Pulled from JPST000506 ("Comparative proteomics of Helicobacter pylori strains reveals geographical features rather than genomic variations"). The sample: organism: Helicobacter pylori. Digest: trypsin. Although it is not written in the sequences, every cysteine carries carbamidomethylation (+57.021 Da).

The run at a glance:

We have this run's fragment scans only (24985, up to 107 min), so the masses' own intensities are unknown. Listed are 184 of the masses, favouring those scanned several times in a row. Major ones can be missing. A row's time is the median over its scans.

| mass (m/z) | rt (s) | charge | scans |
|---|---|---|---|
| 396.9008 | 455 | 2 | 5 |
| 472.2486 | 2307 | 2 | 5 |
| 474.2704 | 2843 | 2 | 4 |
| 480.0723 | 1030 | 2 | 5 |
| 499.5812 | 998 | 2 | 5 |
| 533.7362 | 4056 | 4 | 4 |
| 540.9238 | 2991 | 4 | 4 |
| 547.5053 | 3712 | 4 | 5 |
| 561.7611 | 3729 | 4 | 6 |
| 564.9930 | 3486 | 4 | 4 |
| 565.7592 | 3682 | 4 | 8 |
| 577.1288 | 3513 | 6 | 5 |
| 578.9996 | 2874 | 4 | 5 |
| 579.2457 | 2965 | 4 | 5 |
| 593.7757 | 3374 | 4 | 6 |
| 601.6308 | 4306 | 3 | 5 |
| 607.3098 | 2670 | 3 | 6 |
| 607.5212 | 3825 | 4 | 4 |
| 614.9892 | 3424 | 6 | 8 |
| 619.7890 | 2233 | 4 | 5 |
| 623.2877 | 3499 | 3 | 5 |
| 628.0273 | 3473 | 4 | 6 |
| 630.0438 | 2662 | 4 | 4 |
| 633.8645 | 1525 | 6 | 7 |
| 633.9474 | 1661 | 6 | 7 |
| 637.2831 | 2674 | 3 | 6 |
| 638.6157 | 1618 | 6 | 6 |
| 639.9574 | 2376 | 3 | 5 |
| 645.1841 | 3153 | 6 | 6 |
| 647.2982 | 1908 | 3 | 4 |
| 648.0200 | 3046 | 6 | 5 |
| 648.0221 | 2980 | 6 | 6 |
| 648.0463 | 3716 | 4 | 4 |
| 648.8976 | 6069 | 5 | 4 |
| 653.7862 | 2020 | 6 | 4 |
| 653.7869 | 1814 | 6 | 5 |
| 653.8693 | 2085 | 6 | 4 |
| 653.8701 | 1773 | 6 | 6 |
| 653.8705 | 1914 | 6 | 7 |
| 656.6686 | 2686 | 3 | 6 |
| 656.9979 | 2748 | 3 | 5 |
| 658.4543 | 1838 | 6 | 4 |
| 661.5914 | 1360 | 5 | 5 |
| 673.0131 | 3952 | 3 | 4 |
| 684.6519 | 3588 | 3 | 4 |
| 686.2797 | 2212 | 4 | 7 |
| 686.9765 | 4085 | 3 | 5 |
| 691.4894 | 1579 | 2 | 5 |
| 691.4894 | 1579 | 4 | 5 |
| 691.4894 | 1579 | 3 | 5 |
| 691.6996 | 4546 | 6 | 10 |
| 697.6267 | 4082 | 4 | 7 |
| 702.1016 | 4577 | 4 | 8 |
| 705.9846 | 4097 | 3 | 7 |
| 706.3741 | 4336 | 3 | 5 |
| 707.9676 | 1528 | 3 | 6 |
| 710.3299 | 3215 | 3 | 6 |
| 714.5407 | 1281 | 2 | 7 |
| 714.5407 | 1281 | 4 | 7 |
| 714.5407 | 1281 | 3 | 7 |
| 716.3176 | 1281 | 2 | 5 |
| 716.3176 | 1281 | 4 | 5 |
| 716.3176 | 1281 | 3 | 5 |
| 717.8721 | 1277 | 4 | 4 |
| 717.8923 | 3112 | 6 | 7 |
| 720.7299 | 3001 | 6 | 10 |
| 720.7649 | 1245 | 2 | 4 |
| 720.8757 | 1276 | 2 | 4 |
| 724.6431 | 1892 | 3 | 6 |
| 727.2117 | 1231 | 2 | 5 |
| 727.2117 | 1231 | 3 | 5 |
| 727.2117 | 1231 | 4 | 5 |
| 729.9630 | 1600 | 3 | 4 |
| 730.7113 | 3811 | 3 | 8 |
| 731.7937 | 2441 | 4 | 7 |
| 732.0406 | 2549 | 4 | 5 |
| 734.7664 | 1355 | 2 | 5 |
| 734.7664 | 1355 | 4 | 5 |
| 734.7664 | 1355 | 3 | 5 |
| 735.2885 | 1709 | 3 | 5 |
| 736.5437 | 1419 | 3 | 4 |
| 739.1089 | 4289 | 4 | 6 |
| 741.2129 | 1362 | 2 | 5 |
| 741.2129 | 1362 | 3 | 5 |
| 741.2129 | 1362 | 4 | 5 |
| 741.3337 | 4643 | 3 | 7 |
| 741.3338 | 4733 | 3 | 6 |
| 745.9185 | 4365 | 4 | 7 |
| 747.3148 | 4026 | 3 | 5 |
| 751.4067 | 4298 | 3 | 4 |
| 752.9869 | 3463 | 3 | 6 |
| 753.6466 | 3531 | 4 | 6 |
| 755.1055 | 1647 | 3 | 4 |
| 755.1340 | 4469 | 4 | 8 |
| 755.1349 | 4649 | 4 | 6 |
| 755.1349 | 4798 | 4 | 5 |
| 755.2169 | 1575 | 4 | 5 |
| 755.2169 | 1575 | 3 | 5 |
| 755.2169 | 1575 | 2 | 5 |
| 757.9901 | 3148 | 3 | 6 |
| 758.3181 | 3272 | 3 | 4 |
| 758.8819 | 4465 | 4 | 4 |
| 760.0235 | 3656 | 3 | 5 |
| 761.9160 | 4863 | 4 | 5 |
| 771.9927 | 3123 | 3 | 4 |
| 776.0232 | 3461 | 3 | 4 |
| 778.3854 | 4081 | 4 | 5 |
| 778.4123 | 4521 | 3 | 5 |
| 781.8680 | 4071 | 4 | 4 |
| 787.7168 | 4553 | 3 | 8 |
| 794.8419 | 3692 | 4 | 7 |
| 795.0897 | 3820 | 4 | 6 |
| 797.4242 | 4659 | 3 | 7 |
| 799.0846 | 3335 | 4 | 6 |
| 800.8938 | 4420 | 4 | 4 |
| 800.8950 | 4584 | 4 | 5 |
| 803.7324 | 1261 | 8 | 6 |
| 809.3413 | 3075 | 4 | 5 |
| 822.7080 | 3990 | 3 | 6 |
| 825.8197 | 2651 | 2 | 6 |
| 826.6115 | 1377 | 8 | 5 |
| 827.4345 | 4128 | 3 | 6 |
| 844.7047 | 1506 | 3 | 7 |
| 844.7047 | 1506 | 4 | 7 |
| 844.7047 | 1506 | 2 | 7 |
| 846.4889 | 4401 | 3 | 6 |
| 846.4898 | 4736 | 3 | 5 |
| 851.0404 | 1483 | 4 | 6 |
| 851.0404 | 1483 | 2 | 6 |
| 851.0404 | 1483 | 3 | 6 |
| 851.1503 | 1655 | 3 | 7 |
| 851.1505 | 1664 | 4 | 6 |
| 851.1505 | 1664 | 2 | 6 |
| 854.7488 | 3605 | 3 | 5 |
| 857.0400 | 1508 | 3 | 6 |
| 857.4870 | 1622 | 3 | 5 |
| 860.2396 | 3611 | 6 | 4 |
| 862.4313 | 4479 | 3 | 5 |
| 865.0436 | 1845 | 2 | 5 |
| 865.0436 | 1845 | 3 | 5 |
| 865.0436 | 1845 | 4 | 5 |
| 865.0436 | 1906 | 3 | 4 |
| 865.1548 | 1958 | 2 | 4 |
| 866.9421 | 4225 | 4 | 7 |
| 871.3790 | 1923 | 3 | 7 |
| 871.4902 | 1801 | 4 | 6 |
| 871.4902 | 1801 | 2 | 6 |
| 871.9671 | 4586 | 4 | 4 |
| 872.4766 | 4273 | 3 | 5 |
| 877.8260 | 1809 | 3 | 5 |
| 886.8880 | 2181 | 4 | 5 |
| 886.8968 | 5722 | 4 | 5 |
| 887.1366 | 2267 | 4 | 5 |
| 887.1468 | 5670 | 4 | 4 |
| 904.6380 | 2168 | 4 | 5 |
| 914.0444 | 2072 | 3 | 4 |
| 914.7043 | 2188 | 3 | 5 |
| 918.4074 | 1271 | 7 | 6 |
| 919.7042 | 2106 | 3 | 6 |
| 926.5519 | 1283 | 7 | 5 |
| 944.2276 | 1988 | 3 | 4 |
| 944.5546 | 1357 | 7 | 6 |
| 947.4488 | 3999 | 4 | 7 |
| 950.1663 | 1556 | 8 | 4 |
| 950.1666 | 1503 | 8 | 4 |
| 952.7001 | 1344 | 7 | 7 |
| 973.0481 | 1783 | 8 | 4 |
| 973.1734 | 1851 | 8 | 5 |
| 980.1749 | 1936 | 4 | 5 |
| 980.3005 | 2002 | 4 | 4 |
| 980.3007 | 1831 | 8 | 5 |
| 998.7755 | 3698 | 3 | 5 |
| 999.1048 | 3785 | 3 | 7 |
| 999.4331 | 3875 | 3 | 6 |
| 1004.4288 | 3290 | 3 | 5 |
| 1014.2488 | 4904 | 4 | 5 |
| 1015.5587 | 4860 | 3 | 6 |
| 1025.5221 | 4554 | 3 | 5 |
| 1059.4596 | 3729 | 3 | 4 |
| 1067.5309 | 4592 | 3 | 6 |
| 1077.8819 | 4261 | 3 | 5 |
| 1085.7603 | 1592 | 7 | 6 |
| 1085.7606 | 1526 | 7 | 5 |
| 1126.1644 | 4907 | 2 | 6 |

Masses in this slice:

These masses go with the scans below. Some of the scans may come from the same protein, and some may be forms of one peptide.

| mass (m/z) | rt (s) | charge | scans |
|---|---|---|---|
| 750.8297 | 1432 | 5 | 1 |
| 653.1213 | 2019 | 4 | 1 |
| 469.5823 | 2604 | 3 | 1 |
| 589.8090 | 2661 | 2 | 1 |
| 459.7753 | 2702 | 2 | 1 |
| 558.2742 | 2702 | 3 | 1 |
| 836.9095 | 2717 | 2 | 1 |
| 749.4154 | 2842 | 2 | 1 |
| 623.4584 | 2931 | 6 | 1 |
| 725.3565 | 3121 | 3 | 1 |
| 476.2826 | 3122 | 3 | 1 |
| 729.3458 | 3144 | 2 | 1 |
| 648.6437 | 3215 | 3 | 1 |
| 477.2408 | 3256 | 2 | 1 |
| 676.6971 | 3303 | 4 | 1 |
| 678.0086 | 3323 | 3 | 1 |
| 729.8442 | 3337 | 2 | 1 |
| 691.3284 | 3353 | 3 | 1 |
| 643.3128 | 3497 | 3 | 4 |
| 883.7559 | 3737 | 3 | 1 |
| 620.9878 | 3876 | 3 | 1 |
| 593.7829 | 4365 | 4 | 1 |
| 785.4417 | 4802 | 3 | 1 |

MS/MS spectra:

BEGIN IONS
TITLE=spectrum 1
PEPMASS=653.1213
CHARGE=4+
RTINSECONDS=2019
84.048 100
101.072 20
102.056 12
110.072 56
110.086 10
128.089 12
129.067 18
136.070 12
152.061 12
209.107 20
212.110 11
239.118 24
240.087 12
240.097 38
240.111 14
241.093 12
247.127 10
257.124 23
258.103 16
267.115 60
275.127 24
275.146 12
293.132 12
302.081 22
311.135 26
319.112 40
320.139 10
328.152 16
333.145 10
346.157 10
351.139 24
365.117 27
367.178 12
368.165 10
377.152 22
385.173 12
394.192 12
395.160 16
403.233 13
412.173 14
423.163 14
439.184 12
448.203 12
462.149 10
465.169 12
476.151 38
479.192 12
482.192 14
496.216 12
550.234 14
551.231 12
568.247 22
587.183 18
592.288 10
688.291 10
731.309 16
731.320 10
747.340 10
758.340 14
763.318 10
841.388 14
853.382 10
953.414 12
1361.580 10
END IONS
Proposed peptides: no reliable match

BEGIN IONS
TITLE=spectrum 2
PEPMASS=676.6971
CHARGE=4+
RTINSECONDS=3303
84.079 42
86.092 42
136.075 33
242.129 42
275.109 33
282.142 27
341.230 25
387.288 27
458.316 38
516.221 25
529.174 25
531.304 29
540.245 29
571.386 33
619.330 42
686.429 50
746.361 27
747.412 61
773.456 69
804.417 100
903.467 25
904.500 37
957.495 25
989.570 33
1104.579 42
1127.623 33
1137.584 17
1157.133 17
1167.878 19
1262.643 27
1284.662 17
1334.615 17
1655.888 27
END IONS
Proposed peptides: no reliable match

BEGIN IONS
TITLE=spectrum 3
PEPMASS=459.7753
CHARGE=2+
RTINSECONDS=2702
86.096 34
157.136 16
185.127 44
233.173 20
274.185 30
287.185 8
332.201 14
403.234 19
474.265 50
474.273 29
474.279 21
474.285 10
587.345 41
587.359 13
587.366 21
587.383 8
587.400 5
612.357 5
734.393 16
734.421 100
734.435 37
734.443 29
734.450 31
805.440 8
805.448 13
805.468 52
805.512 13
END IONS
Proposed peptides:
1. IAFIAEVR: secure, 99%
Ion assignments: {"L/I immonium": 86.10, "a2": 157.14, "b2": 185.13, "y2": 274.19, "b3": 332.20, "y3": 403.23, "y4": 474.27, "y5": 587.35, "y6": 734.42, "y7": 805.45}

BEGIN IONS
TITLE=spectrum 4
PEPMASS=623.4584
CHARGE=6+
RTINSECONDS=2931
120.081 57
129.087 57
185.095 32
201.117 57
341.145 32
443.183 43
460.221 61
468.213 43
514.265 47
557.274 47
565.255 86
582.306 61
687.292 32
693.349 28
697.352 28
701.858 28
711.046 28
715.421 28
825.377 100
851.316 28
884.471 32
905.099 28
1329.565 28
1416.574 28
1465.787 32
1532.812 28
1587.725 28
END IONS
Proposed peptides:
1. NAQEIVTQAQSLNNQQNNQN(deam)APQDFNPYTSSDR: outside chance, 10%
2. NAQEIVTQAQSLNNQQNNQNAPQDFNPYTSSDR picked at isotope +1: outside chance, 5%
3. NAQEIVTQAQSLN(deam)NQQNNQNAPQDFNPYTSSDR: outside chance, 5%
4. NAQEIVTQAQSLNN(deam)QQNNQNAPQDFNPYTSSDR: outside chance, 5%
Either deamidation, or the instrument picked a heavier isotope.
Ion assignments (top candidate): {"F immonium": 120.08, "int(PQD)": 341.15, "b4": 443.18, "y5": 565.26, "y7": 825.38, "y11": 1329.57}

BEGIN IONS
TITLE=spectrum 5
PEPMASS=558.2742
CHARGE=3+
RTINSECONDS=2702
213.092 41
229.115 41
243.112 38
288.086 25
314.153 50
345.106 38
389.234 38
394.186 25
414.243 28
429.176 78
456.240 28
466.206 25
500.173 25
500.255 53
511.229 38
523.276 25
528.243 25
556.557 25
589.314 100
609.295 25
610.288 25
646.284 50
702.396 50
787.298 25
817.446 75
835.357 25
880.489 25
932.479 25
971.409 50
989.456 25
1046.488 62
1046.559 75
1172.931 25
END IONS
Proposed peptides:
1. NAGADVVGGDDLAEEIK: secure, 99%
Ion assignments: {"b3": 243.11, "int(GGDD)": 345.11, "y3": 389.23, "b5": 429.18, "b6": 528.24, "y5": 589.31, "b7-H2O": 609.30, "b7-NH3": 610.29, "y6": 702.40, "y7": 817.45, "b11": 971.41, "y10": 1046.49}

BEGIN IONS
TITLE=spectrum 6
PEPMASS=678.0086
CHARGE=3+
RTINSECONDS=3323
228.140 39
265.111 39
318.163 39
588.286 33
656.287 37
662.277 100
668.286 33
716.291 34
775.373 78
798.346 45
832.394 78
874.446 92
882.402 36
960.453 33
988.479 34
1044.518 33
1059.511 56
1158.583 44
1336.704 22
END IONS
Proposed peptides:
1. LNENDFVVGAVVINDDGNK: probable, 90%
Ion assignments: {"y6": 662.28, "b6-NH3": 716.29, "y7": 775.37, "b7": 832.39, "b9": 988.48, "y10": 1044.52, "b10": 1059.51, "b11": 1158.58}

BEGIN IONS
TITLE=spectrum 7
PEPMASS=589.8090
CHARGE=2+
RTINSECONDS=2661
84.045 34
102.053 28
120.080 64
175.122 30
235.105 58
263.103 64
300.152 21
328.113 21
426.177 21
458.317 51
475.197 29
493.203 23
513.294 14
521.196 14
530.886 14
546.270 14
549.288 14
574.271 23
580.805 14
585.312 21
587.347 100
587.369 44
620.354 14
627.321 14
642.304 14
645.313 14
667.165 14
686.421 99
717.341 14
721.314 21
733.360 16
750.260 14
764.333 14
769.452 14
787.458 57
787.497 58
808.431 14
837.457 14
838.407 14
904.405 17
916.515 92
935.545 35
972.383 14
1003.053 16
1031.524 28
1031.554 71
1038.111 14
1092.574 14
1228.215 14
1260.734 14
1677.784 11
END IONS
Proposed peptides:
1. FDETVEVALR: secure, 99%
Ion assignments: {"E-H2O immonium": 84.05, "F immonium": 120.08, "y1": 175.12, "a2": 235.11, "b2": 263.10, "y4": 458.32, "p-H2O^2": 580.81, "y5": 587.35, "y6": 686.42, "b6": 721.31, "y7-H2O": 769.45, "y7": 787.46, "y8": 916.52, "y9": 1031.52}

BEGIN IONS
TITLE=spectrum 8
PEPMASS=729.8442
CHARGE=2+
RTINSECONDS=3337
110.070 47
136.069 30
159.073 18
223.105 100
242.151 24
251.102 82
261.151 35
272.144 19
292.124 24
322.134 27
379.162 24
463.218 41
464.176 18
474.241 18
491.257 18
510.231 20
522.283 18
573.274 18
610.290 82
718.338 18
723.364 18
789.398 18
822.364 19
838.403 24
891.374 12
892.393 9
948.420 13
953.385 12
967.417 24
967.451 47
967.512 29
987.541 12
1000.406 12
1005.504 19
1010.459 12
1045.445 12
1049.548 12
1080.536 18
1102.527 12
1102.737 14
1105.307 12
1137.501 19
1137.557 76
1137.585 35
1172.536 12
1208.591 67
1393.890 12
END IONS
Proposed peptides:
1. SYAGLEDIFSDNK: secure, 99%
Ion assignments: {"a2": 223.11, "int(AGL)": 242.15, "b2": 251.10, "y2": 261.15, "b3": 322.13, "b4": 379.16, "y4": 463.22, "b5-H2O": 474.24, "y5": 610.29, "y6": 723.36, "y7": 838.40, "y8": 967.45, "y9": 1080.54, "y10": 1137.56, "y11": 1208.59}

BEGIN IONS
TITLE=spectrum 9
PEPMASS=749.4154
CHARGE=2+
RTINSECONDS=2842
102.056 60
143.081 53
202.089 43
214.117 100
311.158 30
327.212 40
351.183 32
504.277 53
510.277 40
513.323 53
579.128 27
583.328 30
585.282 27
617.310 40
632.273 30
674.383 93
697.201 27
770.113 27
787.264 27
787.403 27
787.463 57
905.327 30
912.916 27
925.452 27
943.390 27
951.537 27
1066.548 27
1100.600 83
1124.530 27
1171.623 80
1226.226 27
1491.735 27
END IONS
Proposed peptides:
1. AAALANAQLGLIDEK: secure, 99%
Ion assignments: {"E immonium": 102.06, "b2": 143.08, "b3": 214.12, "b7": 583.33, "y6": 674.38, "y7": 787.46, "y10": 1100.60, "y11": 1171.62}

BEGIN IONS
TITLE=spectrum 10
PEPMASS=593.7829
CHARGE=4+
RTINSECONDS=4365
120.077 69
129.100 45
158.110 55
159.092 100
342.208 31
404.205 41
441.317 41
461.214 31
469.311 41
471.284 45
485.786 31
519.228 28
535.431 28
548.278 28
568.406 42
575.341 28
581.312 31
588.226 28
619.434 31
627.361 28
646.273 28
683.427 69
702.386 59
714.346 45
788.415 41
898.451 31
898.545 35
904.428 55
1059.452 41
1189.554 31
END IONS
Proposed peptides: not identified

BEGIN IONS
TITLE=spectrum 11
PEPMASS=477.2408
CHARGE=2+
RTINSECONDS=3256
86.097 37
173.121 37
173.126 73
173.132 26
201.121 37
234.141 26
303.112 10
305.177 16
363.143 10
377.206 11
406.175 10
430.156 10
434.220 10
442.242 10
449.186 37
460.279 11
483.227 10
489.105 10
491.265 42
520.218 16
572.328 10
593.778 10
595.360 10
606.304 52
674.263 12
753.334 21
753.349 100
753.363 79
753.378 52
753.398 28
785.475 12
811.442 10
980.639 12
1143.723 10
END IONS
Proposed peptides:
1. SLFDWASK: secure, 98%
Ion assignments: {"L/I immonium": 86.10, "a2": 173.13, "b2": 201.12, "y2": 234.14, "y3": 305.18, "y4": 491.27, "y6": 753.36}

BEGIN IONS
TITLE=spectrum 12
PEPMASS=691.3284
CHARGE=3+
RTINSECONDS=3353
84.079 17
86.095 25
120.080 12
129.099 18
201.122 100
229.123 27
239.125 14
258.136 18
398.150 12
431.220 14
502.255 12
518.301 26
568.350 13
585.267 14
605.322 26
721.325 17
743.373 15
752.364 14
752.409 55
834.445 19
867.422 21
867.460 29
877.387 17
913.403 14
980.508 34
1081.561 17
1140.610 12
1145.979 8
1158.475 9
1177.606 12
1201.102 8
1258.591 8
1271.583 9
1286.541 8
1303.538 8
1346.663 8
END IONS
Proposed peptides:
1. DIDTGNGGFNTLDFSGVTNK: probable, 90%
Ion assignments: {"L/I immonium": 86.10, "F immonium": 120.08, "a2": 201.12, "b2": 229.12, "y5": 518.30, "y6": 605.32, "y7": 752.41, "y8": 867.42, "b9": 877.39, "y18-H2O^2": 913.40, "y9": 980.51, "y10": 1081.56, "y11-H2O": 1177.61, "b13-NH3": 1303.54}

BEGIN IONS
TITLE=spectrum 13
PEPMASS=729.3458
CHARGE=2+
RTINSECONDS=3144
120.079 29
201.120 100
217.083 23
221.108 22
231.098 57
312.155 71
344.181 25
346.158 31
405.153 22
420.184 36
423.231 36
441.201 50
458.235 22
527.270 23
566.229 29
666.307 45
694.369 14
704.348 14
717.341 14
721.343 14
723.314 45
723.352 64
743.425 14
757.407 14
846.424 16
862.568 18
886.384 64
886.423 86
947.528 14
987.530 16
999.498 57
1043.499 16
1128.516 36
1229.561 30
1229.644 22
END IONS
Proposed peptides:
1. DLTELYGQDFEK: secure, 99%
Ion assignments: {"F immonium": 120.08, "a2": 201.12, "int(TE)": 231.10, "b3-H2O": 312.16, "int(LTE)": 344.18, "y3": 423.23, "b4-H2O": 441.20, "y5": 666.31, "b6-H2O": 717.34, "y7": 886.38, "y8": 999.50, "y9": 1128.52, "y10": 1229.56}

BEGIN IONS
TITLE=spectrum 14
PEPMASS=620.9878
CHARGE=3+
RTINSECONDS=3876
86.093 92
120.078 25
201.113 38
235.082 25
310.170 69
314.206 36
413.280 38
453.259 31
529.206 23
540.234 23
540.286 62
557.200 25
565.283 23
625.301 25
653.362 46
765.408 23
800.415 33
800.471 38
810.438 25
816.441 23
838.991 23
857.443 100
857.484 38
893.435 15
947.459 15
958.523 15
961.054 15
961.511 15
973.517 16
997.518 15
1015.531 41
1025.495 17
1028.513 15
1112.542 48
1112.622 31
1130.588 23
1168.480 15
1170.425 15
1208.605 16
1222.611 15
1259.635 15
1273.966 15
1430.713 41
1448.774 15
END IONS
Proposed peptides:
1. ISLVGNFDGTGFLTEYK: probable, 90%
Ion assignments: {"y2": 310.17, "b3": 314.21, "b4": 413.28, "y5": 653.36, "y6": 800.42, "y7": 857.44, "y9-H2O": 997.52, "y10-H2O": 1112.54, "b12": 1208.61}

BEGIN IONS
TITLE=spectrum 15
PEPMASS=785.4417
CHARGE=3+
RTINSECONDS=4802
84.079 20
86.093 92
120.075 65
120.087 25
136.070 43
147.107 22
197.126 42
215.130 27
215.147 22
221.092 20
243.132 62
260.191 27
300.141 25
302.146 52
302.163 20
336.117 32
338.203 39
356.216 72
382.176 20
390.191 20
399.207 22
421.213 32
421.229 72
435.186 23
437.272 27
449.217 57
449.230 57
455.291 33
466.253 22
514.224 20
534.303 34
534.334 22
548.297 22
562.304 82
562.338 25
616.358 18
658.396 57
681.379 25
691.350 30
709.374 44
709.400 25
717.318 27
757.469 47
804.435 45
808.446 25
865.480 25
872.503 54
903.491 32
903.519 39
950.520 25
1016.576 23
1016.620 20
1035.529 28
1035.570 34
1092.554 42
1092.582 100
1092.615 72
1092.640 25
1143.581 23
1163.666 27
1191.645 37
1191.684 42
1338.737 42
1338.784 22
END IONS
Proposed peptides:
1. ELIVPGFFIFVGYDVNNAVLK: secure, 99%
Ion assignments: {"b2": 243.13, "b3-H2O": 338.20, "b3": 356.22, "b4-H2O": 437.27, "b4": 455.29, "b5-H2O": 534.33, "int(PGFFI)": 562.30, "y6": 658.40, "int(PGFFIF)": 709.37, "y7": 757.47, "y8": 872.50, "b8": 903.49, "y17^2": 950.52, "b9": 1016.58, "y9": 1035.53, "y10": 1092.58, "b10": 1163.67, "y11": 1191.65, "y12": 1338.74}

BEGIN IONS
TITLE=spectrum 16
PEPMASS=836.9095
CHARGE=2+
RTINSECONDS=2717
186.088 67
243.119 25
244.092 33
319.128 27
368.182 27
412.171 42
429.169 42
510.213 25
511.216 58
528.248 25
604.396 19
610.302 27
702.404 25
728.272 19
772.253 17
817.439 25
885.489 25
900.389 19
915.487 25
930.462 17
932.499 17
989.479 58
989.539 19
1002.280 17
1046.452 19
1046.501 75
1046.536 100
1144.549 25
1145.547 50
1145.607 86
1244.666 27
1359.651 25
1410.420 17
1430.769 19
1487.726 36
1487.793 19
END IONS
The same neutral mass as scan 5, in a different charge state and at about the same time. The peaks in common include scan 5's b5, b6, y6, y7 and y10.
Proposed peptides:
1. NAGADVVGGDDLAEEIK: secure, 99%
Ion assignments: {"b2": 186.09, "int(GAD)": 244.09, "b5": 429.17, "b6-NH3": 511.22, "b6": 528.25, "y6": 702.40, "y7": 817.44, "y9": 989.48, "y10": 1046.50, "y11": 1145.55, "y13": 1359.65, "y15": 1487.73}

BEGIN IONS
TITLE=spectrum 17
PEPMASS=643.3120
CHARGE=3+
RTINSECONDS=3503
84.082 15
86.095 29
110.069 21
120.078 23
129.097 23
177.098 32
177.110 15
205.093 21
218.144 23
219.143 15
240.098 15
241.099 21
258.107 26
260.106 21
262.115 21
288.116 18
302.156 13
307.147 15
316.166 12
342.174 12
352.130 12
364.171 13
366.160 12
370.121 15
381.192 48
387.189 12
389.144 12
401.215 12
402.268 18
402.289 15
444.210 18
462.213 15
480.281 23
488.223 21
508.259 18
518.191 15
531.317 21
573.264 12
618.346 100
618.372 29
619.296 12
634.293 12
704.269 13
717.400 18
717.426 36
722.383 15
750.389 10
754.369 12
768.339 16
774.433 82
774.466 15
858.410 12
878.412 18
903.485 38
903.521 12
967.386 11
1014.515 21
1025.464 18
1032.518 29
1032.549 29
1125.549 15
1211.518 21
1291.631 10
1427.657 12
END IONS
Proposed peptides:
1. GFGFVEMQEEGVSEAIAK: secure, 99%
Ion assignments: {"K-NH3 immonium": 84.08, "L/I immonium": 86.10, "b2": 205.09, "b3": 262.12, "int(SEA)": 288.12, "int(VSEA)": 387.19, "y4": 402.27, "b5": 508.26, "int(EMQE)": 518.19, "y5": 531.32, "y6": 618.35, "b6-H2O": 619.30, "y7": 717.43, "b7": 768.34, "y8": 774.43, "y9": 903.49, "y10-H2O": 1014.52, "y10": 1032.52, "b11": 1211.52, "y12": 1291.63}

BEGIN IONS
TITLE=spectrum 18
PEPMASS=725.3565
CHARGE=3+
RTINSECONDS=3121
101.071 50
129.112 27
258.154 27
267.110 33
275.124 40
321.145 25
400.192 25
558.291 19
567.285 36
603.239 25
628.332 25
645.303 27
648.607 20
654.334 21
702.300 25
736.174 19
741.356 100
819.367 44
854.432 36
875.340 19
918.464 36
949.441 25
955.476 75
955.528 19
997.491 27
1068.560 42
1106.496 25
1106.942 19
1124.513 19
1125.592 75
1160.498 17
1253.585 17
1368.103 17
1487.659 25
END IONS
Proposed peptides:
1. AAQEYGAQVMGITISSEQYK: probable, 90%
Ion assignments: {"Q immonium": 101.07, "b4": 400.19, "y4": 567.29, "b6-NH3": 603.24, "y6": 741.36, "b8": 819.37, "y7": 854.43, "y8": 955.48, "y9": 1068.56, "b11": 1106.50, "y10": 1125.59}

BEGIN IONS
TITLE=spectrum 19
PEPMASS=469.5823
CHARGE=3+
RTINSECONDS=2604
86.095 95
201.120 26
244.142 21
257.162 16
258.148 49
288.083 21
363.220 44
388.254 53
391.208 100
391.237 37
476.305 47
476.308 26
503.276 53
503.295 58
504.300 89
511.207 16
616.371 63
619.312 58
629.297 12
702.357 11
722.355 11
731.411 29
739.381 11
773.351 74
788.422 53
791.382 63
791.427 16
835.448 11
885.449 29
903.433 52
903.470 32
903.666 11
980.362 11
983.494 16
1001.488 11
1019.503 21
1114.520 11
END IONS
Proposed peptides:
1. RSFIDGDLDIQK: secure, 99%
Ion assignments: {"L/I immonium": 86.10, "b2": 244.14, "y2-H2O": 257.16, "y2-NH3": 258.15, "int(DGD)": 288.08, "a3": 363.22, "y3": 388.25, "b3": 391.21, "y4": 503.28, "b4": 504.30, "y5": 616.37, "b5": 619.31, "b7-H2O": 773.35, "y7": 788.42, "b7": 791.38, "y8": 903.43, "b9-H2O": 1001.49}

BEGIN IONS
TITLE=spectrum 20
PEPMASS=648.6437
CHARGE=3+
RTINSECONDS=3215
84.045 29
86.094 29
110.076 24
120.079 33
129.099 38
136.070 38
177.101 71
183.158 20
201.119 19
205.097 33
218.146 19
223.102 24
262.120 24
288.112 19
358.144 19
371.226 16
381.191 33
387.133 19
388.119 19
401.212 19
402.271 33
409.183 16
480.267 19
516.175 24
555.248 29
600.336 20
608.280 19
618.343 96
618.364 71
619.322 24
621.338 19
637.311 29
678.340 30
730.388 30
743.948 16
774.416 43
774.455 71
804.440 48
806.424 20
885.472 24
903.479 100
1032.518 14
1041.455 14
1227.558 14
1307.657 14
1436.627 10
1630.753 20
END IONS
Compared with scan 17, the neutral mass is about 16.00 Da heavier. Recurring here: scan 17's b2, b3, y4, y6, y9 and y10.
Proposed peptides:
1. GFGFVEM(ox)QEEGVSEAIAK: secure, 99%
Ion assignments: {"E-H2O immonium": 84.05, "L/I immonium": 86.09, "F immonium": 120.08, "a2": 177.10, "y2-NH3": 201.12, "b2": 205.10, "y2": 218.15, "b3": 262.12, "a4": 381.19, "y4": 402.27, "b4": 409.18, "y6-H2O": 600.34, "y6": 618.34, "b6": 637.31, "y9-H2O": 885.47, "y9": 903.48, "y10": 1032.52, "b9": 1041.46}

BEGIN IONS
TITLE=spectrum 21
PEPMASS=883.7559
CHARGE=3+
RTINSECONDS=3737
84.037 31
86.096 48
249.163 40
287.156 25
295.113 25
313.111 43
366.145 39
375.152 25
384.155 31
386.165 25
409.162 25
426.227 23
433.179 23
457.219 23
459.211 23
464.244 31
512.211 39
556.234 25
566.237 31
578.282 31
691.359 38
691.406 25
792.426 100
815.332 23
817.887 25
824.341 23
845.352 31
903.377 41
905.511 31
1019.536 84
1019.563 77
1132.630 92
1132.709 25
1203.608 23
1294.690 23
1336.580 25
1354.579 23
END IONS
Proposed peptides:
1. ENSAQSSFESADTYLNITLNDTTK: probable, 90%
Ion assignments: {"L/I immonium": 86.10, "b3-H2O": 313.11, "int(SADT)": 375.15, "b4-H2O": 384.16, "y4": 464.24, "b5-H2O": 512.21, "y5": 578.28, "y6": 691.36, "y7": 792.43, "y8": 905.51, "y9": 1019.54, "y10": 1132.63}

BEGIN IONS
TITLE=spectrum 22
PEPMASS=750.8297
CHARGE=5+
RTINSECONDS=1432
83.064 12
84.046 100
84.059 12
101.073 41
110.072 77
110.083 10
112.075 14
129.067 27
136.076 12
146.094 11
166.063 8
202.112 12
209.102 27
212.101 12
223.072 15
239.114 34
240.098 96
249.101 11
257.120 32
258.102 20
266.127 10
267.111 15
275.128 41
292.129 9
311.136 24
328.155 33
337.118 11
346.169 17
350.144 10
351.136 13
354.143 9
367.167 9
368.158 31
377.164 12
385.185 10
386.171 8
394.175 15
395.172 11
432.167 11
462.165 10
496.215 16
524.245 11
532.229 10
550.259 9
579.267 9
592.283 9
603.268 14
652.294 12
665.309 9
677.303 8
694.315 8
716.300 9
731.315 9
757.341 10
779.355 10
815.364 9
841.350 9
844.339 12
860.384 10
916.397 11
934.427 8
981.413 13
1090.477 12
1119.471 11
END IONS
Proposed peptides: unidentified

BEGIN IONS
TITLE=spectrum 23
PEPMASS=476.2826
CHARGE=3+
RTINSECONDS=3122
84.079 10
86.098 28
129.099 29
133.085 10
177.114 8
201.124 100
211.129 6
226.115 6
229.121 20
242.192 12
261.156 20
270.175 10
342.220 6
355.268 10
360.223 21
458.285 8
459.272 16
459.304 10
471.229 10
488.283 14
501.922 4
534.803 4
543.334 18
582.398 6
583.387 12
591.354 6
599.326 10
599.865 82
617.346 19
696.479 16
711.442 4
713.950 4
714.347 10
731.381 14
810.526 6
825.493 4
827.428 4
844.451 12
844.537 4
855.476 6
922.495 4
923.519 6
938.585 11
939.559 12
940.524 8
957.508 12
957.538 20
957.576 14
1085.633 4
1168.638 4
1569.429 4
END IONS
Proposed peptides:
1. DIIKLLNEQVNK: secure, 99%
Ion assignments: {"K-NH3 immonium": 84.08, "L/I immonium": 86.10, "a2": 201.12, "b2": 229.12, "y2": 261.16, "int(IIK)": 355.27, "y3": 360.22, "y4": 488.28, "y9-NH3^2": 534.80, "b5": 583.39, "y10-NH3^2": 591.35, "y5-H2O": 599.33, "y10^2": 599.87, "y6-NH3": 714.35, "y6": 731.38, "y7-NH3": 827.43, "y7": 844.45, "b8": 939.56, "y8-NH3": 940.52, "y8": 957.54, "y9": 1085.63}

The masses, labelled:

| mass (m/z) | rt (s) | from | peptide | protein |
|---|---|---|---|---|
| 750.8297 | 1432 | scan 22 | no label | - |
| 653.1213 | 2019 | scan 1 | no label | - |
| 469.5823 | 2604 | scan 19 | RSFIDGDLDIQK | Uncharacterized protein (A0A7K1P1F8) |
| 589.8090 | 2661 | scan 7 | FDETVEVALR | rplA |
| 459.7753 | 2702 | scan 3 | IAFIAEVR | fba |
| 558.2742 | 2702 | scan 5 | NAGADVVGGDDLAEEIK | rplA |
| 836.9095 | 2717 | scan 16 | NAGADVVGGDDLAEEIK | rplA |
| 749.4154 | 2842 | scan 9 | AAALANAQLGLIDEK | a variant or close relative of aspA |
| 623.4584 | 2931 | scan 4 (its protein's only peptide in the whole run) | NAQEIVTQAQSLNNQQNNQN(deam)APQDFNPYTSSDR (only a guess) | hopZ, if the peptide is right (rests on one peptide) |
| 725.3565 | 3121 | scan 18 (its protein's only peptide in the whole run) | AAQEYGAQVMGITISSEQYK | cfaS (rests on one peptide) |
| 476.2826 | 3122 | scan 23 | DIIKLLNEQVNK | ftnA |
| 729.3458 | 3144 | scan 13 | DLTELYGQDFEK | nrdA |
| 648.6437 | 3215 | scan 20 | GFGFVEM(ox)QEEGVSEAIAK | RNA-binding protein (A0A083YF93) |
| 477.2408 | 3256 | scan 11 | SLFDWASK | frxA |
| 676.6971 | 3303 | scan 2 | no label | - |
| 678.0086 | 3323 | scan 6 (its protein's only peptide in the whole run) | LNENDFVVGAVVINDDGNK | gyrA (rests on one peptide) |
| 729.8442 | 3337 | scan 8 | SYAGLEDIFSDNK | a variant or close relative of Thioredoxin fold domain-containing protein (A0AAW8XER3) |
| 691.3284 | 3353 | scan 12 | DIDTGNGGFNTLDFSGVTNK | Vacuolating cytotoxin autotransporter (A0ABD7CDG6) |
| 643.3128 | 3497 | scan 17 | GFGFVEMQEEGVSEAIAK | RNA-binding protein (A0A083YF93) |
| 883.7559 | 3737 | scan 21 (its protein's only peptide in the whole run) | ENSAQSSFESADTYLNITLNDTTK | Cytochrome C biogenesis protein (A0ABD6QW01) (rests on one peptide) |
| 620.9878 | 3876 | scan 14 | ISLVGNFDGTGFLTEYK | Uncharacterized protein (A0A7K1P1F8) |
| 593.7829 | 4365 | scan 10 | no label | - |
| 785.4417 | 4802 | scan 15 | ELIVPGFFIFVGYDVNNAVLK | a variant or close relative of trxB |

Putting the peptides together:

- Scans 5, 7 and 16: 2 peptides of Large ribosomal subunit protein uL1 (rplA, P56029). These scans cover residues 39-48 and 90-106 of its 234 residues.
- Scans 14 and 19: 2 peptides of Uncharacterized protein (F7218_05550, A0A7K1P1F8). These scans cover residues 27-38 and 159-175 of its 183 residues.